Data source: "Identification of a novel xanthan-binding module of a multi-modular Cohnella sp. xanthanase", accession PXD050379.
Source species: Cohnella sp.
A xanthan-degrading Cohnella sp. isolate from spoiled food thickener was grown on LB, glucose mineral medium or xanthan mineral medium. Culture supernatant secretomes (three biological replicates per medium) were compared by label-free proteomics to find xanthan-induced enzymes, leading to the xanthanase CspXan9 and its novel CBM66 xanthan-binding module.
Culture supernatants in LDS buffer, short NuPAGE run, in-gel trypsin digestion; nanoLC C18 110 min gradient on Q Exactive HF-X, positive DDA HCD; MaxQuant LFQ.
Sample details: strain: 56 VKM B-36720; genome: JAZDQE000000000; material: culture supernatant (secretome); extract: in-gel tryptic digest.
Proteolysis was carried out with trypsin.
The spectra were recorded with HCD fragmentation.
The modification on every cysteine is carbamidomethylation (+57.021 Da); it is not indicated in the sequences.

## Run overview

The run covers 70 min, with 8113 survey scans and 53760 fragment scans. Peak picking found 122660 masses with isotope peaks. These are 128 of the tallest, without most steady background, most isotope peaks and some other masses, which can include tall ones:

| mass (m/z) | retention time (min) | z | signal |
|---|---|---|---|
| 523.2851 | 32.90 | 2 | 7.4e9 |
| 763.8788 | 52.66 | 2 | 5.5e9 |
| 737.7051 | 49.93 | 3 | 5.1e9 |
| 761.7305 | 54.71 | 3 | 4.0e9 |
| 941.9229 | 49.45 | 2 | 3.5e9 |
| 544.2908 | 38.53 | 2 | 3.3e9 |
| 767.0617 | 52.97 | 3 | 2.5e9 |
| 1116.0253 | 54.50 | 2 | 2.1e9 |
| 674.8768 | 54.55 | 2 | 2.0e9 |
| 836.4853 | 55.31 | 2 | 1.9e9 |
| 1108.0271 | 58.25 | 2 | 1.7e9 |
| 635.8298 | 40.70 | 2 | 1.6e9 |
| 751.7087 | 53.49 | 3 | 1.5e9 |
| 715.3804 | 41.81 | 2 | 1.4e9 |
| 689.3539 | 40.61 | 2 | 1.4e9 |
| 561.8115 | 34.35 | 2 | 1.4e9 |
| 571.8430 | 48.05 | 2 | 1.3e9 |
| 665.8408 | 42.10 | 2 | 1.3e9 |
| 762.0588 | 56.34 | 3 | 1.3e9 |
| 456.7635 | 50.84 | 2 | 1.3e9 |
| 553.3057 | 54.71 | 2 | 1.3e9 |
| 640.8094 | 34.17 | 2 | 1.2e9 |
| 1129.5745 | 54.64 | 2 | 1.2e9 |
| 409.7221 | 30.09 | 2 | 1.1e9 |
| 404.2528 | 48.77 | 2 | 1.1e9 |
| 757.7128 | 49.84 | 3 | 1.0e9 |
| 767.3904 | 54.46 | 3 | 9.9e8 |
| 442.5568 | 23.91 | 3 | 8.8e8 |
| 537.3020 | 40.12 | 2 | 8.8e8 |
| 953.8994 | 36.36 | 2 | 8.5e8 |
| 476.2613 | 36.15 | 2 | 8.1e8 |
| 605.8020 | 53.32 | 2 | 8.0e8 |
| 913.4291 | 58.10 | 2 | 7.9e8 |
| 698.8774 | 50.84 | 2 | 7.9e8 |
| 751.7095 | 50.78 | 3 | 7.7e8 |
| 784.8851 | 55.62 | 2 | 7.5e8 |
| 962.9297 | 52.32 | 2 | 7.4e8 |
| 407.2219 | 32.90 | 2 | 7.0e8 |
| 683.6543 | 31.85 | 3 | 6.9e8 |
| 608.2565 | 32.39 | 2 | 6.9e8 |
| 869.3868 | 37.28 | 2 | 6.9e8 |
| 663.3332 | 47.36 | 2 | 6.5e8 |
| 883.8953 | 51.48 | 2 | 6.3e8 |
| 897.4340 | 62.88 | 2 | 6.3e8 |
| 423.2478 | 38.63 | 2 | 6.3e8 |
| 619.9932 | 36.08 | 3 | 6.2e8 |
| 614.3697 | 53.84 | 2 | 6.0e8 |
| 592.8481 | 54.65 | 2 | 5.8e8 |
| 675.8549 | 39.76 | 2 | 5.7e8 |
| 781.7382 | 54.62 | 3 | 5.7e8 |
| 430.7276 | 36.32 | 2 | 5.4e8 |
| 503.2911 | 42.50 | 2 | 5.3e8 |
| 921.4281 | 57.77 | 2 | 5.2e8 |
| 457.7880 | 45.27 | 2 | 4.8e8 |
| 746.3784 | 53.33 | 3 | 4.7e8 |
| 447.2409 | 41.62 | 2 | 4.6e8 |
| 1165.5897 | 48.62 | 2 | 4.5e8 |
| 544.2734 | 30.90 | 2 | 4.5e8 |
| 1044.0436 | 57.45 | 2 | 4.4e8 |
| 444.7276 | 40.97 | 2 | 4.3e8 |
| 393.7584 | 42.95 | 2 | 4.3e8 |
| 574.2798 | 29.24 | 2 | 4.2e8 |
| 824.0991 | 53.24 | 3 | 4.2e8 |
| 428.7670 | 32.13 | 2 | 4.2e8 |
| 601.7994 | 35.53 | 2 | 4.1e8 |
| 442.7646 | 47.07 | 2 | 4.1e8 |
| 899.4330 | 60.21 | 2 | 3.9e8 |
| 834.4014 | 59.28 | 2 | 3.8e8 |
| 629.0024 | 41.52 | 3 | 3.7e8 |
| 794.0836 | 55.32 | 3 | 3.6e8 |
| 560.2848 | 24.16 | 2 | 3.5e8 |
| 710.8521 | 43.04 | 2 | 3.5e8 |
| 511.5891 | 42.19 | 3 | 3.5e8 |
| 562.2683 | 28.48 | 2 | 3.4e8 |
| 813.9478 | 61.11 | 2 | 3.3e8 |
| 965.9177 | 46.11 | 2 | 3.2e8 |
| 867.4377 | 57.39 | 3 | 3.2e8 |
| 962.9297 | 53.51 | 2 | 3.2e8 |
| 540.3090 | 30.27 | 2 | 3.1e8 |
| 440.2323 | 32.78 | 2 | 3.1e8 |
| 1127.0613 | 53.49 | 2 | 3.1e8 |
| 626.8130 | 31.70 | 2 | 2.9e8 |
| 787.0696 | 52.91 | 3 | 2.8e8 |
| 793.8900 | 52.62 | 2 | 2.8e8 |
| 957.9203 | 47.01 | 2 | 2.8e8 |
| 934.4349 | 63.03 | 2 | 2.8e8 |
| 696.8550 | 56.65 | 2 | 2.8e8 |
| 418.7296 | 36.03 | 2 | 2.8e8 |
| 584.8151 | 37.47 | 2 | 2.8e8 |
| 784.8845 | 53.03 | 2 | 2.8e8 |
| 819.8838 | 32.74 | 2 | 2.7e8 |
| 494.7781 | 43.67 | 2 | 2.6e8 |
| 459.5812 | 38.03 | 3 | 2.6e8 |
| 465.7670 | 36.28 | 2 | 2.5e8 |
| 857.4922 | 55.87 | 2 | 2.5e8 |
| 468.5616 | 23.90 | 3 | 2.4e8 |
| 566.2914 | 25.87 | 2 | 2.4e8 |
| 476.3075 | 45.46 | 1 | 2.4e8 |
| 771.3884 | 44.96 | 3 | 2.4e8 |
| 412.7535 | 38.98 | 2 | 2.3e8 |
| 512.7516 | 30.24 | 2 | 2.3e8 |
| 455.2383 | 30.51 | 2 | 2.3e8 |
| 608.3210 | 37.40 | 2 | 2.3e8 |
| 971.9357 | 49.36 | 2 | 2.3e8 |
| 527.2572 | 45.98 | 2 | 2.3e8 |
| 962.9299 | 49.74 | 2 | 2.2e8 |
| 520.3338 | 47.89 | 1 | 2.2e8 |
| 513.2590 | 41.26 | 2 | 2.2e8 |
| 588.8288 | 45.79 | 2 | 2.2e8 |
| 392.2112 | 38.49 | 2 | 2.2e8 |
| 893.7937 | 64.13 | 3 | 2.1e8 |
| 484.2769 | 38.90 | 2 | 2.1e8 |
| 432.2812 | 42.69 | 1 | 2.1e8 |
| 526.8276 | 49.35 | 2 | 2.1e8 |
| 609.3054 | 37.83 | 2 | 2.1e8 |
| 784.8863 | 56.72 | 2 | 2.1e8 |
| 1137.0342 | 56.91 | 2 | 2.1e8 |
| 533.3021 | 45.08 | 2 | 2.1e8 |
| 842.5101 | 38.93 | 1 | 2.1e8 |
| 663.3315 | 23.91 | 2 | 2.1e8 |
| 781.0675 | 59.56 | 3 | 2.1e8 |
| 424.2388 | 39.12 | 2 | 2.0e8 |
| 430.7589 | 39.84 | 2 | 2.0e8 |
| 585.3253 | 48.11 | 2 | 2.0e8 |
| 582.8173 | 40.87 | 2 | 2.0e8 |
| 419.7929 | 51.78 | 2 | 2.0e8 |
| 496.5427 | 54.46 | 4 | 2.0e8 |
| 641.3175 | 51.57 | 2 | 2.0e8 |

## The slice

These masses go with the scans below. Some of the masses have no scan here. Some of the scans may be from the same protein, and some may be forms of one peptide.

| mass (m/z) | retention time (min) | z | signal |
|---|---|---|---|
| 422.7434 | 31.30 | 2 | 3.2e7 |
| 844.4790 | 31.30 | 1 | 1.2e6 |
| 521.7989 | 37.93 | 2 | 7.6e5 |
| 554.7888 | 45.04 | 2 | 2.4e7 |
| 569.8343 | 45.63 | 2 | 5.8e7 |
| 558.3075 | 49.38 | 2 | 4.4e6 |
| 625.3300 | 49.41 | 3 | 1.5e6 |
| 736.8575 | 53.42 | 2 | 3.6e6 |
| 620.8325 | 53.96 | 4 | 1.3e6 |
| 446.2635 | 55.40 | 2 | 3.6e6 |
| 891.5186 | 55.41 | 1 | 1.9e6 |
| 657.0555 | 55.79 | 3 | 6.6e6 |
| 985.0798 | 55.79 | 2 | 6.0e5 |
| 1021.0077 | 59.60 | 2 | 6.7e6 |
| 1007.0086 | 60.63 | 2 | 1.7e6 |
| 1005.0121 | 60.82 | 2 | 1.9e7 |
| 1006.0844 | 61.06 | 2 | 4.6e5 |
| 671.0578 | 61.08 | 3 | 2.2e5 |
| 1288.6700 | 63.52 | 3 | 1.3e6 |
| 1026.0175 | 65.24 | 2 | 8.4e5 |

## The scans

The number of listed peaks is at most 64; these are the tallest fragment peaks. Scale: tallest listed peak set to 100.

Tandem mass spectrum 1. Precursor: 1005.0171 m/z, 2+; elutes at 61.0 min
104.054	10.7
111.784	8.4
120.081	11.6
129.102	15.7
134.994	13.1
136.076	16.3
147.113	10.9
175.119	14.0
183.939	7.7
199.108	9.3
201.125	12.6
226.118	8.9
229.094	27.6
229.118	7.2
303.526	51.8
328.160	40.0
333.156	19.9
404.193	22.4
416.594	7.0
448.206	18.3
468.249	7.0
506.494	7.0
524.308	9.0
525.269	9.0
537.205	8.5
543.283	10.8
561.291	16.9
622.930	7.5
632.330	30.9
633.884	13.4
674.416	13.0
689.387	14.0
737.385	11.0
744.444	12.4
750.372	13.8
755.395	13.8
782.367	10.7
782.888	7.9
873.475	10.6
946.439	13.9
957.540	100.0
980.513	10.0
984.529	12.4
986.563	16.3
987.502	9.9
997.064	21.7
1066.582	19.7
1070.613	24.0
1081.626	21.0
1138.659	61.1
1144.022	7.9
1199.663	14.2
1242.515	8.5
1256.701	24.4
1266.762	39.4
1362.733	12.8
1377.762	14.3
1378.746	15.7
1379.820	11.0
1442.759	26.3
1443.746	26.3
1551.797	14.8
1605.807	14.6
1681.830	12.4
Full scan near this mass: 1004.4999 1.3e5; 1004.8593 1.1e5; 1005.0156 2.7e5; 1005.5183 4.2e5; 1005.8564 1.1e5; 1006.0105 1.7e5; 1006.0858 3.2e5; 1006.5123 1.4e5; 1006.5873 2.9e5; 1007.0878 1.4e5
Likeliest peptide: AFNAYGEWLPADTLTAIR
Assignment confidence: highly likely
Peak identities: 175.119 (y(1)) | 674.416 (y(6)) | 957.540 (y(9)) | 1070.613 (y(10)) | 1256.701 (y(11)) | 1442.759 (y(13)) | 1605.807 (y(14)) | 333.156 (b(3)) | 404.193 (b(4)) | 120.081 (Imm-F) | 136.076 (Imm-Y)

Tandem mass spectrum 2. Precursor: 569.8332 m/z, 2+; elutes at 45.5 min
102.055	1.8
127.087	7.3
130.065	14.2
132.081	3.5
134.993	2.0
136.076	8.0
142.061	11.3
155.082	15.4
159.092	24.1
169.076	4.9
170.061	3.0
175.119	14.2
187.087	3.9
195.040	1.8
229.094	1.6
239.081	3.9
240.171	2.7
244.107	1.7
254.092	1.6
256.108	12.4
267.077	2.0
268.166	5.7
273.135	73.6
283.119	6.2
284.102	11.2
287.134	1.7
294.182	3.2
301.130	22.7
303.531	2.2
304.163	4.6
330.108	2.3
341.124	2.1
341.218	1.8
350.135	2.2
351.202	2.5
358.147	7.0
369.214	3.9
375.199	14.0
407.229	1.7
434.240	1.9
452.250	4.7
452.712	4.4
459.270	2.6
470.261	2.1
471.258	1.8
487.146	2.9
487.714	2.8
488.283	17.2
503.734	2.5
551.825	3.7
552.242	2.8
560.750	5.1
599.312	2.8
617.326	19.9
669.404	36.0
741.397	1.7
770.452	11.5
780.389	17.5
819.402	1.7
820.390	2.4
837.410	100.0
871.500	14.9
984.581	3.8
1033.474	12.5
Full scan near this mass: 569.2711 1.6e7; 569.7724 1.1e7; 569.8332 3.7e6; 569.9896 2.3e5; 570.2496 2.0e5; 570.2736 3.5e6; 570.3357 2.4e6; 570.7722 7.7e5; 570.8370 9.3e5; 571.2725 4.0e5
Likeliest peptide: GPLTTPIGGGIR
Assignment confidence: almost certain
Peak identities: 175.119 (y(1)) | 459.270 (y(5)) | 669.404 (y(7)) | 770.452 (y(8)) | 871.500 (y(9)) | 984.581 (y(10)) | 155.082 (b(2)) | 268.166 (b(3)) | 369.214 (b(4)) | 470.261 (b(5)) | 351.202 (b(4)-H2O) | 452.250 (b(5)-H2O) | 127.087 (a(2)) | 240.171 (a(3)) | 341.218 (a(4))
Probable second peptide in the scan: NWGYELAER (2+, m/z 569.27): 301.130 (b(2)) | 304.163 (y(2)) | 375.199 (y(3)) | 488.283 (y(4)) | 617.326 (y(5)) | 780.389 (y(6)) | 837.410 (y(7))

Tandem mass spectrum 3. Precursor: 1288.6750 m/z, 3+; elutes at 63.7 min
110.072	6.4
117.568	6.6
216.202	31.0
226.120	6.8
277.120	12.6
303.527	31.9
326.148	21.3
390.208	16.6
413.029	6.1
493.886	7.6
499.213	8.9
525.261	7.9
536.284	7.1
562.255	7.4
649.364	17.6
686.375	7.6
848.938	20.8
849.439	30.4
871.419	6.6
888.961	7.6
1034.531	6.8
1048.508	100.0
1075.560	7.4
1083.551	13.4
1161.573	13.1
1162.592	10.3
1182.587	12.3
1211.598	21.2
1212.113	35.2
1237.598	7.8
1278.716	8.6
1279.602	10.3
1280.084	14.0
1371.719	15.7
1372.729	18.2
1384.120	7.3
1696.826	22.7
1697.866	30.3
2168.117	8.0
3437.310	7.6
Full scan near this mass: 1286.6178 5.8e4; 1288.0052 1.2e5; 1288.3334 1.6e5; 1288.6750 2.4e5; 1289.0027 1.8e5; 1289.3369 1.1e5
Likeliest peptide: FELPQSGEPIKVDQN[Deamidated]GVLNVPNNPIIPFIEGDGTGR via the M+2 peak
Assignment confidence: less likely
Could also be: FELPQSGEPIKVDQNGVLNVPNNPIIPFIEGDGTGR via the M+3 peak (less likely); FELPQSGEPIKVDQNGVLNVPNN[Deamidated]PIIPFIEGDGTGR via the M+2 peak (less likely); FELPQSGEPIKVDQNGVLNVPN[Deamidated]NPIIPFIEGDGTGR via the M+2 peak (less likely)
Deamidation and a 13C precursor both add about 1 Da.
Peak identities (first sequence): 562.255 (y(6)) | 1048.508 (y(10)) | 1161.573 (y(11)) | 1371.719 (y(13)) | 686.375 (y(13)²⁺) | 848.938 (y(16)²⁺) | 1211.598 (y(23)²⁺) | 277.120 (b(2)) | 390.208 (b(3)) | 1083.551 (b(20)²⁺) | 1237.598 (b(23)-NH3²⁺) | 326.148 (internal PNN) | 499.213 (internal PQSGE) | 536.284 (internal PNNPI) | 649.364 (internal PNNPII) | 849.439 (y(16)²⁺ iso1) | 1372.729 (y(13) iso1)

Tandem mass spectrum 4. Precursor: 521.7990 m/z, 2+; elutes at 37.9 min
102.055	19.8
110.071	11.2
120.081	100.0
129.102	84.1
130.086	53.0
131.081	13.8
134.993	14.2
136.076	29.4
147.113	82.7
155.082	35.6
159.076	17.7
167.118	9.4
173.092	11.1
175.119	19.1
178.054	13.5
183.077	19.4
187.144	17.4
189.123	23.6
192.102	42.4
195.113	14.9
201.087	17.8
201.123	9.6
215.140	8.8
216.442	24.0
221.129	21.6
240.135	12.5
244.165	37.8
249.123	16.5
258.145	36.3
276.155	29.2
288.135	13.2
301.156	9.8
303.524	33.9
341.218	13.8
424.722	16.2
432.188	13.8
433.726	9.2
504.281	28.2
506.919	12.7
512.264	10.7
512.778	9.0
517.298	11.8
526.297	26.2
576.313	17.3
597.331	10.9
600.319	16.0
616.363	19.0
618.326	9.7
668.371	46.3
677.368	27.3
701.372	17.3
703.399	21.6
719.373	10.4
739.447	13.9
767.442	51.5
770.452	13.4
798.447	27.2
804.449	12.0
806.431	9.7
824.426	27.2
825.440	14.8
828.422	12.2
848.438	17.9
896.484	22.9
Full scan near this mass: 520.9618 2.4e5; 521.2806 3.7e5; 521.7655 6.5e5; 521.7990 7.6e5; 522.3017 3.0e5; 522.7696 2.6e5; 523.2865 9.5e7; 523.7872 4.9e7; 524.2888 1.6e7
Likeliest peptide: [Acetyl]-RVLDAAVEK
Assignment confidence: more likely than not
Peak identities: 147.113 (y(1)) | 276.155 (y(2)) | 517.298 (y(5)) | 526.297 (b(4)) | 597.331 (b(5)) | 668.371 (b(6)) | 767.442 (b(7)) | 896.484 (b(8)) | 129.102 (y(1)-H2O) | 130.086 (y(1)-NH3) | 258.145 (y(2)-H2O) | 739.447 (a(7)) | 102.055 (Imm-E)

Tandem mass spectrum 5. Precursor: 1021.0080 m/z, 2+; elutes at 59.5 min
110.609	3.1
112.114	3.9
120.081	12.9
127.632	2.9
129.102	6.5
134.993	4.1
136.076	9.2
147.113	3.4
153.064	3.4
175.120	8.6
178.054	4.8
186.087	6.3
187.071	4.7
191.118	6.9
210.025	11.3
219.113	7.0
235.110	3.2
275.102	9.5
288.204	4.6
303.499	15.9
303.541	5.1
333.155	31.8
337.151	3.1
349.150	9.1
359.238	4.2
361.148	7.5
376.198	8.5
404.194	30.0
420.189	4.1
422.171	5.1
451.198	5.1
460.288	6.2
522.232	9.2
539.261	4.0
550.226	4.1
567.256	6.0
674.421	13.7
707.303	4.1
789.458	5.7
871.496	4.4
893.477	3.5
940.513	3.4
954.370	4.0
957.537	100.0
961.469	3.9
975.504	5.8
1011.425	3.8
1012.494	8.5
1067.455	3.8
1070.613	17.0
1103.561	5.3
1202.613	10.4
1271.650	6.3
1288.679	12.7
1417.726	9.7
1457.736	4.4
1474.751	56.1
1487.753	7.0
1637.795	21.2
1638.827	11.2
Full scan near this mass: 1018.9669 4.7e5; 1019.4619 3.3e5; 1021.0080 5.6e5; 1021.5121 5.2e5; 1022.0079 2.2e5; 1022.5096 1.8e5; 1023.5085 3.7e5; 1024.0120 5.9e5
Relative to scan 1, the neutral mass is about 31.98 Da heavier. Shared peaks include scan 1's b(3), b(4), y(1), y(6), y(9) and y(10). Shifted by that mass: scan 1's y(11) to 1288.679, y(13) to 1474.751, y(14) to 1637.795.
Likeliest peptide: AFNAYGEW[Dioxidation]LPADTLTAIR
Assignment confidence: highly likely
Peak identities: 175.120 (y(1)) | 288.204 (y(2)) | 359.238 (y(3)) | 460.288 (y(4)) | 674.421 (y(6)) | 789.458 (y(7)) | 957.537 (y(9)) | 1070.613 (y(10)) | 1288.679 (y(11)) | 1417.726 (y(12)) | 1474.751 (y(13)) | 1637.795 (y(14)) | 219.113 (b(2)) | 333.155 (b(3)) | 404.194 (b(4)) | 567.256 (b(5)) | 940.513 (y(9)-NH3) | 1271.650 (y(11)-NH3) | 1457.736 (y(13)-NH3) | 550.226 (b(5)-NH3) | 954.370 (b(8)-NH3) | 1067.455 (b(9)-NH3) | 191.118 (a(2)) | 376.198 (a(4)) | 539.261 (a(5)) | 1012.494 (parent-NH3²⁺) | 186.087 (internal NA) | 187.071 (internal GE) | 349.150 (internal NAY) | 120.081 (Imm-F) | 136.076 (Imm-Y)

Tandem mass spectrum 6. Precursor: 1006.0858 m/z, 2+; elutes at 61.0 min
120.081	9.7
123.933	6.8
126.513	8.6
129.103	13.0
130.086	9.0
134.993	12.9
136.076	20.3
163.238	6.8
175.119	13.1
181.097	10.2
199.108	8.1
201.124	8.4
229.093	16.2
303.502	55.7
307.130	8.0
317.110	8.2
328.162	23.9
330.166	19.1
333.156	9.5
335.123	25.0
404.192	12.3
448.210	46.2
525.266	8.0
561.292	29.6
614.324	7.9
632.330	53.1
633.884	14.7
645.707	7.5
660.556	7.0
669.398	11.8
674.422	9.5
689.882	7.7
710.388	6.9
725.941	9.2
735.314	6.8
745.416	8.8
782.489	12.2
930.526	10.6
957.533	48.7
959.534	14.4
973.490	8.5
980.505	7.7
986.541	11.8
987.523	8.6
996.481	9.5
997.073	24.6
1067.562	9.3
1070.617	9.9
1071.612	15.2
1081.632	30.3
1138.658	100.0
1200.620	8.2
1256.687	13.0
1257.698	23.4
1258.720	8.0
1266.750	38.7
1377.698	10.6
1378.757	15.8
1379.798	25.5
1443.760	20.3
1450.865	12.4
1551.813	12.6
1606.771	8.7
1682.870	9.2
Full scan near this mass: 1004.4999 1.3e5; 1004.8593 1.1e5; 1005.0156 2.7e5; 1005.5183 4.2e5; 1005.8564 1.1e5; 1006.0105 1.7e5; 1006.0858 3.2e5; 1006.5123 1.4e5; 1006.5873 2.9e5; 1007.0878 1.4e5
Likeliest peptide: [Acetyl]-EYIIAIKGPLTTPIGGGIR
Assignment confidence: highly likely
Peak identities: 175.119 (y(1)) | 669.398 (y(7)) | 1081.632 (y(11)) | 1138.658 (y(12)) | 1266.750 (y(13)) | 633.884 (y(13)²⁺) | 1450.865 (y(15)) | 725.941 (y(15)²⁺) | 782.489 (y(16)²⁺) | 335.123 (b(2)) | 448.210 (b(3)) | 561.292 (b(4)) | 632.330 (b(5)) | 745.416 (b(6)) | 930.526 (b(8)) | 317.110 (b(2)-H2O) | 614.324 (b(5)-H2O) | 307.130 (a(2)) | 997.073 (parent-H2O²⁺) | 181.097 (internal TP-H2O) | 199.108 (internal TP) | 136.076 (Imm-Y)

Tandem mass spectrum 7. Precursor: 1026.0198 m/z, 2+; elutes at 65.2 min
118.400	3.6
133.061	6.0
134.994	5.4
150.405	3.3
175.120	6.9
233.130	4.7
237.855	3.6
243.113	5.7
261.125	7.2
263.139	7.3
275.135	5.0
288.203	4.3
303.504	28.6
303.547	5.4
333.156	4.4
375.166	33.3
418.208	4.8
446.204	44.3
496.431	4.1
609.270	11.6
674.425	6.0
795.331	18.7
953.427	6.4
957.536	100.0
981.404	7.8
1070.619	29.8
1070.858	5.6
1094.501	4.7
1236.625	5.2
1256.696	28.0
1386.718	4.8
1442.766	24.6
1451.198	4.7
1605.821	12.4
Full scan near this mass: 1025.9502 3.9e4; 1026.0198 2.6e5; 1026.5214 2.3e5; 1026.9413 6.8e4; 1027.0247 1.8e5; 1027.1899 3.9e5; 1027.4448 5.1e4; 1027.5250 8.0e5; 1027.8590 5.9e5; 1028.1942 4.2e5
Compared with scan 1, this peptide measures about 42.01 Da heavier. The peaks in common include scan 1's y(1), y(6), y(9), y(10), y(11), y(13) and y(14). Moved by the same mass: that scan's b(3) to 375.166, b(4) to 446.204.
Likeliest peptide: [Acetyl]-AFNAYGEWLPADTLTAIR
Assignment confidence: highly likely
Peak identities: 175.120 (y(1)) | 288.203 (y(2)) | 674.425 (y(6)) | 957.536 (y(9)) | 1070.619 (y(10)) | 1256.696 (y(11)) | 1442.766 (y(13)) | 1605.821 (y(14)) | 261.125 (b(2)) | 375.166 (b(3)) | 446.204 (b(4)) | 609.270 (b(5)) | 795.331 (b(7)) | 981.404 (b(8)) | 1094.501 (b(9)) | 243.113 (b(2)-H2O) | 233.130 (a(2)) | 418.208 (a(4)) | 333.156 (internal FNA)

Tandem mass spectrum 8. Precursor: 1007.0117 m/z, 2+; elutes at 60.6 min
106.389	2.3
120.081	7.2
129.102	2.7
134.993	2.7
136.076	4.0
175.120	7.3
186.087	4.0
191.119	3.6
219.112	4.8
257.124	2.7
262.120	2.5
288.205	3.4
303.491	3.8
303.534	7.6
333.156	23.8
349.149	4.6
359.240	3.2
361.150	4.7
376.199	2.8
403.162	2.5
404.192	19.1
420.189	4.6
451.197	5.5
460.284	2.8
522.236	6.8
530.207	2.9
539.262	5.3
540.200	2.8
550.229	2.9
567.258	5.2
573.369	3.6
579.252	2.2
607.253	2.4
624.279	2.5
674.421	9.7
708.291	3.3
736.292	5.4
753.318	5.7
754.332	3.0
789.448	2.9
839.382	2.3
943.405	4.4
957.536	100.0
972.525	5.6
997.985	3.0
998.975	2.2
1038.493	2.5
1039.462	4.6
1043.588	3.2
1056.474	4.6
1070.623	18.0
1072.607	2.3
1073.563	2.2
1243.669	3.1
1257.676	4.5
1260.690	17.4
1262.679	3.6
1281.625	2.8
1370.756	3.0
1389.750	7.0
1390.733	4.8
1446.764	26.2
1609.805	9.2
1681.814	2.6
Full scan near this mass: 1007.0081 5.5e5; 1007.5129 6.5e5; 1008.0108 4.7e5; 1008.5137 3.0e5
Compared with scan 1, the neutral mass is about 3.99 Da heavier. The peaks in common include that scan's b(3), b(4), y(1), y(6), y(9) and y(10). Moved by the same mass: scan 1's y(11) to 1260.690, y(13) to 1446.764, y(14) to 1609.805.
Likeliest peptide: AFNAYGEW[Trp->Kynurenin]LPADTLTAIR
Assignment confidence: highly likely
Peak identities: 175.120 (y(1)) | 288.205 (y(2)) | 359.240 (y(3)) | 460.284 (y(4)) | 573.369 (y(5)) | 674.421 (y(6)) | 789.448 (y(7)) | 957.536 (y(9)) | 1070.623 (y(10)) | 1260.690 (y(11)) | 1389.750 (y(12)) | 1446.764 (y(13)) | 1609.805 (y(14)) | 219.112 (b(2)) | 333.156 (b(3)) | 404.192 (b(4)) | 567.258 (b(5)) | 624.279 (b(6)) | 753.318 (b(7)) | 943.405 (b(8)) | 1056.474 (b(9)) | 1243.669 (y(11)-NH3) | 550.229 (b(5)-NH3) | 607.253 (b(6)-NH3) | 736.292 (b(7)-NH3) | 1039.462 (b(9)-NH3) | 191.119 (a(2)) | 376.199 (a(4)) | 539.262 (a(5)) | 997.985 (parent-H2O²⁺) | 186.087 (internal NA) | 262.120 (internal FN) | 349.149 (internal NAY) | 120.081 (Imm-F) | 136.076 (Imm-Y)

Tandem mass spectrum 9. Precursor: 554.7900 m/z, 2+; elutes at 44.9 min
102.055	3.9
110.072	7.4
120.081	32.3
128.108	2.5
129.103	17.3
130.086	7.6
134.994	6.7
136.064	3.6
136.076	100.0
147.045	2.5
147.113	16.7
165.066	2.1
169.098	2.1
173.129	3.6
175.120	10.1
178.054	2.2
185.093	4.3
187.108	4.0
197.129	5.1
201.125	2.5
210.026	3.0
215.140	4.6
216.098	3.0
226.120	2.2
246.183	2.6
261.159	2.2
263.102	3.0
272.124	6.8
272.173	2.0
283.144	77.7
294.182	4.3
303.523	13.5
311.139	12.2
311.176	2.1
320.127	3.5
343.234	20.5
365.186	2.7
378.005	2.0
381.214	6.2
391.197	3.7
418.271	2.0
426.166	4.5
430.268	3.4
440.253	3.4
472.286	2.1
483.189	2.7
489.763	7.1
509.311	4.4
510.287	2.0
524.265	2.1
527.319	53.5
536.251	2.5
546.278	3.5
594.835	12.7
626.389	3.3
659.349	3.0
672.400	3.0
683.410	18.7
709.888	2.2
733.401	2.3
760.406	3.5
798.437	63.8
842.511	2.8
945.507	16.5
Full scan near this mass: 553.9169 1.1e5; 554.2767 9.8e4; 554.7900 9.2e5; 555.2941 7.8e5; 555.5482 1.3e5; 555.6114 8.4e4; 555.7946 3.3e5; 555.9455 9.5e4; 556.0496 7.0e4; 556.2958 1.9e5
Likeliest peptide: YFDGVPSPVK
Assignment confidence: almost certain
Peak identities: 147.113 (y(1)) | 246.183 (y(2)) | 343.234 (y(3)) | 430.268 (y(4)) | 527.319 (y(5)) | 626.389 (y(6)) | 683.410 (y(7)) | 798.437 (y(8)) | 945.507 (y(9)) | 311.139 (b(2)) | 426.166 (b(3)) | 483.189 (b(4)) | 129.103 (y(1)-H2O) | 130.086 (y(1)-NH3) | 509.311 (y(5)-H2O) | 283.144 (a(2)) | 546.278 (parent-NH3²⁺) | 185.093 (internal PS) | 197.129 (internal VP) | 263.102 (internal FD) | 272.124 (internal DGV) | 320.127 (internal FDG) | 381.214 (internal VPSP) | 120.081 (Imm-F) | 136.076 (Imm-Y)

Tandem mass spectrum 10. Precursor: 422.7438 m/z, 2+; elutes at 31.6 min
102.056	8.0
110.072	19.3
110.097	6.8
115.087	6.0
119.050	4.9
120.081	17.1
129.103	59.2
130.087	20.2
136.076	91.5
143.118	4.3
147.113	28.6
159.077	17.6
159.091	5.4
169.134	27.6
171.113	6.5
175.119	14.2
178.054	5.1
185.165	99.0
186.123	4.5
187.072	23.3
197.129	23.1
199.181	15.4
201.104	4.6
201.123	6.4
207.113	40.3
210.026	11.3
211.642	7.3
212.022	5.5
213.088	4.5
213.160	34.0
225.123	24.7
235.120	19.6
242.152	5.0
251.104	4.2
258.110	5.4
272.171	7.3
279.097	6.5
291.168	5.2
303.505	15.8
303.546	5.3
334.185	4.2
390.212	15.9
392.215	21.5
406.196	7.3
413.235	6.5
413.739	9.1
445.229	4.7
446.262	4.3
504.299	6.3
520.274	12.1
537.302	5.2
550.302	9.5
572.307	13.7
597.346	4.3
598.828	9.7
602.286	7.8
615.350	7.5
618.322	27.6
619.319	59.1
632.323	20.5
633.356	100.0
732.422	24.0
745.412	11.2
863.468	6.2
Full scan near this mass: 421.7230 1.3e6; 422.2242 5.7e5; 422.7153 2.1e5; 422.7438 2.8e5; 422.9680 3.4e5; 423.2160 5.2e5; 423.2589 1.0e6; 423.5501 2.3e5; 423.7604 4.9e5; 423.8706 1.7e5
Likeliest peptide: VLDAAVEK
Assignment confidence: highly likely
Peak identities: 147.113 (y(1)) | 446.262 (y(4)) | 632.323 (y(6)) | 745.412 (y(7)) | 213.160 (b(2)) | 129.103 (y(1)-H2O) | 130.087 (y(1)-NH3) | 185.165 (a(2)) | 413.739 (parent-H2O²⁺) | 242.152 (internal AAV) | 258.110 (internal DAA) | 102.056 (Imm-E)

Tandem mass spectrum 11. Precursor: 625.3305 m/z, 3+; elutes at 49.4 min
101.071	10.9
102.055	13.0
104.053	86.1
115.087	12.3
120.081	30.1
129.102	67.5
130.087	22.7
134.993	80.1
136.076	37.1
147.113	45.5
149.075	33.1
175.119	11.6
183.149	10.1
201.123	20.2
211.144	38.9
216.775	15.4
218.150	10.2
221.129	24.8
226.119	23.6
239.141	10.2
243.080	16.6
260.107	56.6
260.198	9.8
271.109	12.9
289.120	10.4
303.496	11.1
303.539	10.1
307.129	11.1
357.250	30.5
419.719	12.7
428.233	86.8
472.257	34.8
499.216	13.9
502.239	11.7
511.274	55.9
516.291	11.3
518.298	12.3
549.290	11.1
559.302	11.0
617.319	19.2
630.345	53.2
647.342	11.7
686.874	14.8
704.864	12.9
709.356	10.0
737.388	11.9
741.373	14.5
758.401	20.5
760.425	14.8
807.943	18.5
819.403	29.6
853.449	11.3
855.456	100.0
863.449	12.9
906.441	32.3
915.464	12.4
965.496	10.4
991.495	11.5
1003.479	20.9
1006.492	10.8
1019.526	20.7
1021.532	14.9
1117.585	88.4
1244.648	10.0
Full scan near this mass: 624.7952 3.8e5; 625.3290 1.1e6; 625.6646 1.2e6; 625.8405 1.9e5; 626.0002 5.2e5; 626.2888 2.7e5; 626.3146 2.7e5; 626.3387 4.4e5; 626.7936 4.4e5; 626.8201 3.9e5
Likeliest peptide: MQLEKFELPQSGEPIK
Assignment confidence: almost certain
Peak identities: 147.113 (y(1)) | 260.198 (y(2)) | 357.250 (y(3)) | 630.345 (y(6)) | 758.401 (y(7)) | 855.456 (y(8)) | 428.233 (y(8)²⁺) | 549.290 (y(10)²⁺) | 686.874 (y(12)²⁺) | 807.943 (y(14)²⁺) | 260.107 (b(2)) | 502.239 (b(4)) | 906.441 (b(7)) | 1019.526 (b(8)) | 1244.648 (b(10)) | 129.102 (y(1)-H2O) | 130.087 (y(1)-NH3) | 741.373 (y(7)-NH3) | 419.719 (y(8)-NH3²⁺) | 863.449 (y(15)-NH3²⁺) | 243.080 (b(2)-NH3) | 183.149 (internal LP-CO) | 211.144 (internal LP) | 226.119 (internal PQ) | 499.216 (internal PQSGE) | 518.298 (internal LEKF) | 101.071 (Imm-Q) | 102.055 (Imm-E) | 104.053 (Imm-M) | 120.081 (Imm-F)

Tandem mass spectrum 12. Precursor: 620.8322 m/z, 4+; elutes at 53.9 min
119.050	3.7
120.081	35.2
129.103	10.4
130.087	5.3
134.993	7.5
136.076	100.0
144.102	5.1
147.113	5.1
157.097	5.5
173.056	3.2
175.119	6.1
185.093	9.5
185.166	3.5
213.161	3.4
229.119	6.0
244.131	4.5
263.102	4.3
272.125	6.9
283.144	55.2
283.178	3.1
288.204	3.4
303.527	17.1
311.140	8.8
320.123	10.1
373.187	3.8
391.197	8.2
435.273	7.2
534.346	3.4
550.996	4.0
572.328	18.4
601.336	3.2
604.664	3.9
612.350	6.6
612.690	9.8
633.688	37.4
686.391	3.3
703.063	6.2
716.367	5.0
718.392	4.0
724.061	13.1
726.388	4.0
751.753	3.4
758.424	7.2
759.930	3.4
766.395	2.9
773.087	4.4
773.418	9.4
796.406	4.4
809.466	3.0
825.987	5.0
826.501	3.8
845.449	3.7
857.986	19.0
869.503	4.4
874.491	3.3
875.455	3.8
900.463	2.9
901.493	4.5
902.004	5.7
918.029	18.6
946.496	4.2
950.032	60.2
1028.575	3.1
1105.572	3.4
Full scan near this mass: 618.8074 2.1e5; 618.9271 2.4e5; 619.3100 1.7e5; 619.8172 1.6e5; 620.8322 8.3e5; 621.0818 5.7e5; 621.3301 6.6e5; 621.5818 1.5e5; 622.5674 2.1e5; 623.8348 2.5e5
Likeliest peptide: YFDGVPSPVKRPELVDM[Oxidation]VIFR
Assignment confidence: almost certain
Peak identities: 175.119 (y(1)) | 435.273 (y(3)) | 534.346 (y(4)) | 796.406 (y(6)) | 759.930 (y(12)²⁺) | 809.466 (y(13)²⁺) | 857.986 (y(14)²⁺) | 572.328 (y(14)³⁺) | 901.493 (y(15)²⁺) | 601.336 (y(15)³⁺) | 950.032 (y(16)²⁺) | 633.688 (y(16)³⁺) | 724.061 (y(19)³⁺) | 773.087 (y(20)³⁺) | 311.140 (b(2)) | 900.463 (b(16)²⁺) | 825.987 (y(14)-CH4SO²⁺) | 869.503 (y(15)-CH4SO²⁺) | 918.029 (y(16)-CH4SO²⁺) | 283.144 (a(2)) | 129.103 (internal GV-CO) | 157.097 (internal GV) | 173.056 (internal DG) | 185.093 (internal PS) | 185.166 (internal LV-CO) | 213.161 (internal LV) | 263.102 (internal FD) | 272.125 (internal DGV) | 320.123 (internal FDG) | 120.081 (Imm-F) | 136.076 (Imm-Y) | 773.418 (y(20)³⁺ iso1)

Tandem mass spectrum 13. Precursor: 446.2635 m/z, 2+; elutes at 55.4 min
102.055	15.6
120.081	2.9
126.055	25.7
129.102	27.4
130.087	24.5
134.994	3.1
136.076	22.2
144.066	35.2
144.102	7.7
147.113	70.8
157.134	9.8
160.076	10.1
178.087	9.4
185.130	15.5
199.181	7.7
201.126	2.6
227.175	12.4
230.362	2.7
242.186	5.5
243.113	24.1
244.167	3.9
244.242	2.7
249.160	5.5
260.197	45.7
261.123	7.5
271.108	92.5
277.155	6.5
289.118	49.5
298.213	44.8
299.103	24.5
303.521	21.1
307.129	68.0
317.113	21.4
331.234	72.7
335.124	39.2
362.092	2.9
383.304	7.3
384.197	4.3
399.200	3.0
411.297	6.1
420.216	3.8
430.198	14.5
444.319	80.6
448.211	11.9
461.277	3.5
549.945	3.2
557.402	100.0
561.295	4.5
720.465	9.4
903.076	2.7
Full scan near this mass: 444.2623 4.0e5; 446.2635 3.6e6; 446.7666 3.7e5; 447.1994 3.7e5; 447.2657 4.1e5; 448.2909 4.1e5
Compared with scan 6, this peptide measures about 1119.64 Da lighter. Shared peaks include that scan's b(2), b(3) and b(4).
Likeliest peptide: [Acetyl]-EYIIAIK
Assignment confidence: highly likely
Peak identities: 147.113 (y(1)) | 260.197 (y(2)) | 331.234 (y(3)) | 444.319 (y(4)) | 557.402 (y(5)) | 720.465 (y(6)) | 335.124 (b(2)) | 448.211 (b(3)) | 561.295 (b(4)) | 129.102 (y(1)-H2O) | 130.087 (y(1)-NH3) | 242.186 (y(2)-H2O) | 317.113 (b(2)-H2O) | 430.198 (b(3)-H2O) | 144.066 (a(1)) | 307.129 (a(2)) | 420.216 (a(3)) | 157.134 (internal IA-CO) | 185.130 (internal IA) | 199.181 (internal II-CO) | 227.175 (internal II) | 249.160 (internal YI-CO) | 277.155 (internal YI) | 298.213 (internal IIA) | 411.297 (internal IIAI) | 461.277 (internal YIIA) | 102.055 (Imm-E) | 136.076 (Imm-Y)

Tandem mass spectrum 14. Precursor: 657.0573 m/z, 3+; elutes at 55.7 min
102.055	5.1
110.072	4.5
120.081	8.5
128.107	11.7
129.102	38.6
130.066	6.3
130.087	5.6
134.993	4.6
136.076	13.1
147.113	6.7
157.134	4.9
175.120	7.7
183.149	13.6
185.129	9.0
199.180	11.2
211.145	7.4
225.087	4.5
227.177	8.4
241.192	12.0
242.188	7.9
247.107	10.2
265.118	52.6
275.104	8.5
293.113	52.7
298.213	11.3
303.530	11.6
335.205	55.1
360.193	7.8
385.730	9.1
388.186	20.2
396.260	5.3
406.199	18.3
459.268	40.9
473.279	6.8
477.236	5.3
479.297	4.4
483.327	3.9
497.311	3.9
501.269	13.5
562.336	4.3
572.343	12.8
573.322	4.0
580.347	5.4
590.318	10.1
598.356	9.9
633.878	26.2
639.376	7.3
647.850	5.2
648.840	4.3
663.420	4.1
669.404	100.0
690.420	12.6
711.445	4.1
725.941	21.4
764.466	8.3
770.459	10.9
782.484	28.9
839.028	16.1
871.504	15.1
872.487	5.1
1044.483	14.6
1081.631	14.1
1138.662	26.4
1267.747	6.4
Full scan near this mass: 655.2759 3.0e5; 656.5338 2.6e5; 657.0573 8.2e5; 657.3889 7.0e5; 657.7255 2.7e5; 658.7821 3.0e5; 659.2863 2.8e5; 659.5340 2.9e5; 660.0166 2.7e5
Relative to scan 6, this peptide measures about 42.01 Da lighter. Shared peaks include scan 6's y(1), y(7), y(11), y(12), y(13)²⁺, y(15)²⁺ and y(16)²⁺. Shifted by that mass: that scan's b(2) to 293.113, b(3) to 406.199, b(5) to 590.318.
Likeliest peptide: EYIIAIKGPLTTPIGGGIR
Assignment confidence: almost certain
Peak identities: 175.120 (y(1)) | 459.268 (y(5)) | 572.343 (y(6)) | 669.404 (y(7)) | 335.205 (y(7)²⁺) | 770.459 (y(8)) | 385.730 (y(8)²⁺) | 871.504 (y(9)) | 1081.631 (y(11)) | 1138.662 (y(12)) | 633.878 (y(13)²⁺) | 690.420 (y(14)²⁺) | 725.941 (y(15)²⁺) | 782.484 (y(16)²⁺) | 839.028 (y(17)²⁺) | 293.113 (b(2)) | 406.199 (b(3)) | 590.318 (b(5)) | 275.104 (b(2)-H2O) | 388.186 (b(3)-H2O) | 501.269 (b(4)-H2O) | 102.055 (a(1)) | 265.118 (a(2)) | 157.134 (internal IA-CO) | 183.149 (internal PL-CO) | 185.129 (internal IA) | 199.180 (internal II-CO) | 211.145 (internal PL) | 227.177 (internal II) | 242.188 (internal IK) | 298.213 (internal IIA) | 396.260 (internal IKGP) | 136.076 (Imm-Y)

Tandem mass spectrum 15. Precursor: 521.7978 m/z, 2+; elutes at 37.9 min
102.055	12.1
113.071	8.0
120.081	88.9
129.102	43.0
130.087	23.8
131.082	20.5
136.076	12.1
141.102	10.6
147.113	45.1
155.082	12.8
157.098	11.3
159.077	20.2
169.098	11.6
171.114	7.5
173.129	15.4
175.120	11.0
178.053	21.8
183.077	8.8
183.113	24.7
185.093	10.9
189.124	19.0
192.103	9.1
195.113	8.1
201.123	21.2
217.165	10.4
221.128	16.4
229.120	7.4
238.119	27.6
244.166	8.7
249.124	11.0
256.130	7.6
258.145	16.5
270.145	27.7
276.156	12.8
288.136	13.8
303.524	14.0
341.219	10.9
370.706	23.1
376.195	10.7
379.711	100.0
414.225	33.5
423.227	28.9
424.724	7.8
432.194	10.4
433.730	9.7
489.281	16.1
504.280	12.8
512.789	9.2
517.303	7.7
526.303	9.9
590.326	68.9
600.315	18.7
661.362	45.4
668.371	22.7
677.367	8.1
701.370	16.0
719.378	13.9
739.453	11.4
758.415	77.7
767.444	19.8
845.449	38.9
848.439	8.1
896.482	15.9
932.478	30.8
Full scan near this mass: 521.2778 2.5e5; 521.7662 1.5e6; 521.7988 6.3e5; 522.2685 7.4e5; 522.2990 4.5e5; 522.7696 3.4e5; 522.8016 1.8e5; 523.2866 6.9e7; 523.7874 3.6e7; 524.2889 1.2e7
Likeliest peptide: [Acetyl]-RVLDAAVEK
Assignment confidence: more likely than not
Peak identities: 147.113 (y(1)) | 276.156 (y(2)) | 517.303 (y(5)) | 526.303 (b(4)) | 668.371 (b(6)) | 767.444 (b(7)) | 896.482 (b(8)) | 129.102 (y(1)-H2O) | 130.087 (y(1)-NH3) | 258.145 (y(2)-H2O) | 414.225 (y(8)-NH3²⁺) | 739.453 (a(7)) | 512.789 (parent-H2O²⁺) | 102.055 (Imm-E)

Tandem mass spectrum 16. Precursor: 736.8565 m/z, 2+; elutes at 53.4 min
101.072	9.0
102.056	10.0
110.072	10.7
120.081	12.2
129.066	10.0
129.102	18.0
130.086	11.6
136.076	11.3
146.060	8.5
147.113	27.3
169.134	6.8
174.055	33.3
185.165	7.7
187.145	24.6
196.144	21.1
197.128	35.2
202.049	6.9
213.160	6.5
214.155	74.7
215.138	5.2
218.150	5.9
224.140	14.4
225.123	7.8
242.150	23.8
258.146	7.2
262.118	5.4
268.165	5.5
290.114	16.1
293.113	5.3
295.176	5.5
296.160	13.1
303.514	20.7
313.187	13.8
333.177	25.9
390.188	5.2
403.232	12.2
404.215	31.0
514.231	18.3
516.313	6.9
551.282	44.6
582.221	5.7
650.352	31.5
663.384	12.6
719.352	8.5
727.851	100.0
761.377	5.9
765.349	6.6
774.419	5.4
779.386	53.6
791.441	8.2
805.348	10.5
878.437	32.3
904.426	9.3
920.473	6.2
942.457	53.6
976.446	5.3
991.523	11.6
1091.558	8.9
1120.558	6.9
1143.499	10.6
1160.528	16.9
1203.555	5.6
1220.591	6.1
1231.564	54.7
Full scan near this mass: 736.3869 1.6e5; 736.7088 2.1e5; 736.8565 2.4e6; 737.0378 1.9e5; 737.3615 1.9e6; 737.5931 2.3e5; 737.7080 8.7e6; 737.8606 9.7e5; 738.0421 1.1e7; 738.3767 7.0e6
Likeliest peptide: QIAW[Dioxidation]YEVFAGEK
Assignment confidence: highly likely
Peak identities: 147.113 (y(1)) | 333.177 (y(3)) | 404.215 (y(4)) | 551.282 (y(5)) | 650.352 (y(6)) | 779.386 (y(7)) | 942.457 (y(8)) | 1160.528 (y(9)) | 1231.564 (y(10)) | 242.150 (b(2)) | 313.187 (b(3)) | 129.102 (y(1)-H2O) | 130.086 (y(1)-NH3) | 258.146 (y(2)-H2O) | 761.377 (y(7)-H2O) | 1143.499 (y(9)-NH3) | 224.140 (b(2)-H2O) | 225.123 (b(2)-NH3) | 295.176 (b(3)-H2O) | 296.160 (b(3)-NH3) | 514.231 (b(4)-NH3) | 805.348 (b(6)-H2O) | 904.426 (b(7)-H2O) | 101.072 (a(1)) | 214.155 (a(2)) | 727.851 (parent-H2O²⁺) | 129.066 (internal AG) | 262.118 (internal AW[Dioxidation]-CO) | 290.114 (internal AW[Dioxidation]) | 293.113 (internal YE) | 582.221 (internal AW[Dioxidation]YE) | 102.056 (Imm-E) | 120.081 (Imm-F) | 136.076 (Imm-Y)

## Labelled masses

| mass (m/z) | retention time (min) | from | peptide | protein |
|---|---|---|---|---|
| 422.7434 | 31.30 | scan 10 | VLDAAVEK | icd |
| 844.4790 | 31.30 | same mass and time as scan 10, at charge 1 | VLDAAVEK | icd |
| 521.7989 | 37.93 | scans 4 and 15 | [Acetyl]-RVLDAAVEK (uncertain) | icd, if the peptide is right |
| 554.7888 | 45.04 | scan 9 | YFDGVPSPVK | icd |
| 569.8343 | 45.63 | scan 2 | GPLTTPIGGGIR | icd |
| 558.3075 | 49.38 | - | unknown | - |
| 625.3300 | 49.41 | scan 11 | MQLEKFELPQSGEPIK | icd |
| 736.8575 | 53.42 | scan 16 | QIAW[Dioxidation]YEVFAGEK | a variant or close relative of icd |
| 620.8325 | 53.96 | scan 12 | YFDGVPSPVKRPELVDM[Oxidation]VIFR | icd |
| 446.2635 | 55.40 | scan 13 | [Acetyl]-EYIIAIK | icd |
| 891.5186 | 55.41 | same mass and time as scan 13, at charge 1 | [Acetyl]-EYIIAIK | icd |
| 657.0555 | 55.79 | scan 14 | EYIIAIKGPLTTPIGGGIR | icd |
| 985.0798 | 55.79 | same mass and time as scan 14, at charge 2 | EYIIAIKGPLTTPIGGGIR | icd |
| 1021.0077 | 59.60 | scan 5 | AFNAYGEW[Dioxidation]LPADTLTAIR | icd |
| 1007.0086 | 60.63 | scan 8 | AFNAYGEW[Trp->Kynurenin]LPADTLTAIR | icd |
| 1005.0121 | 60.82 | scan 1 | AFNAYGEWLPADTLTAIR | icd |
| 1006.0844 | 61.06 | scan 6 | [Acetyl]-EYIIAIKGPLTTPIGGGIR | icd |
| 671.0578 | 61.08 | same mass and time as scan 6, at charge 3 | [Acetyl]-EYIIAIKGPLTTPIGGGIR | icd |
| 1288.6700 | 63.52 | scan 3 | FELPQSGEPIKVDQN[Deamidated]GVLNVPNNPIIPFIEGDGTGR via the M+2 peak (only a guess) | icd, if the peptide is right |
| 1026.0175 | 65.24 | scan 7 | [Acetyl]-AFNAYGEWLPADTLTAIR | icd |

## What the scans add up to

- Scans 1, 2, 5, 6, 7, 8, 9, 10, 11, 12, 13, 14 and 16: 9 peptides of Isocitrate dehydrogenase [NADP] (icd, A0ABT6TD27, Cohnella hashimotonis) or of its close relatives. Scans 3, 4 and 15 may belong here too.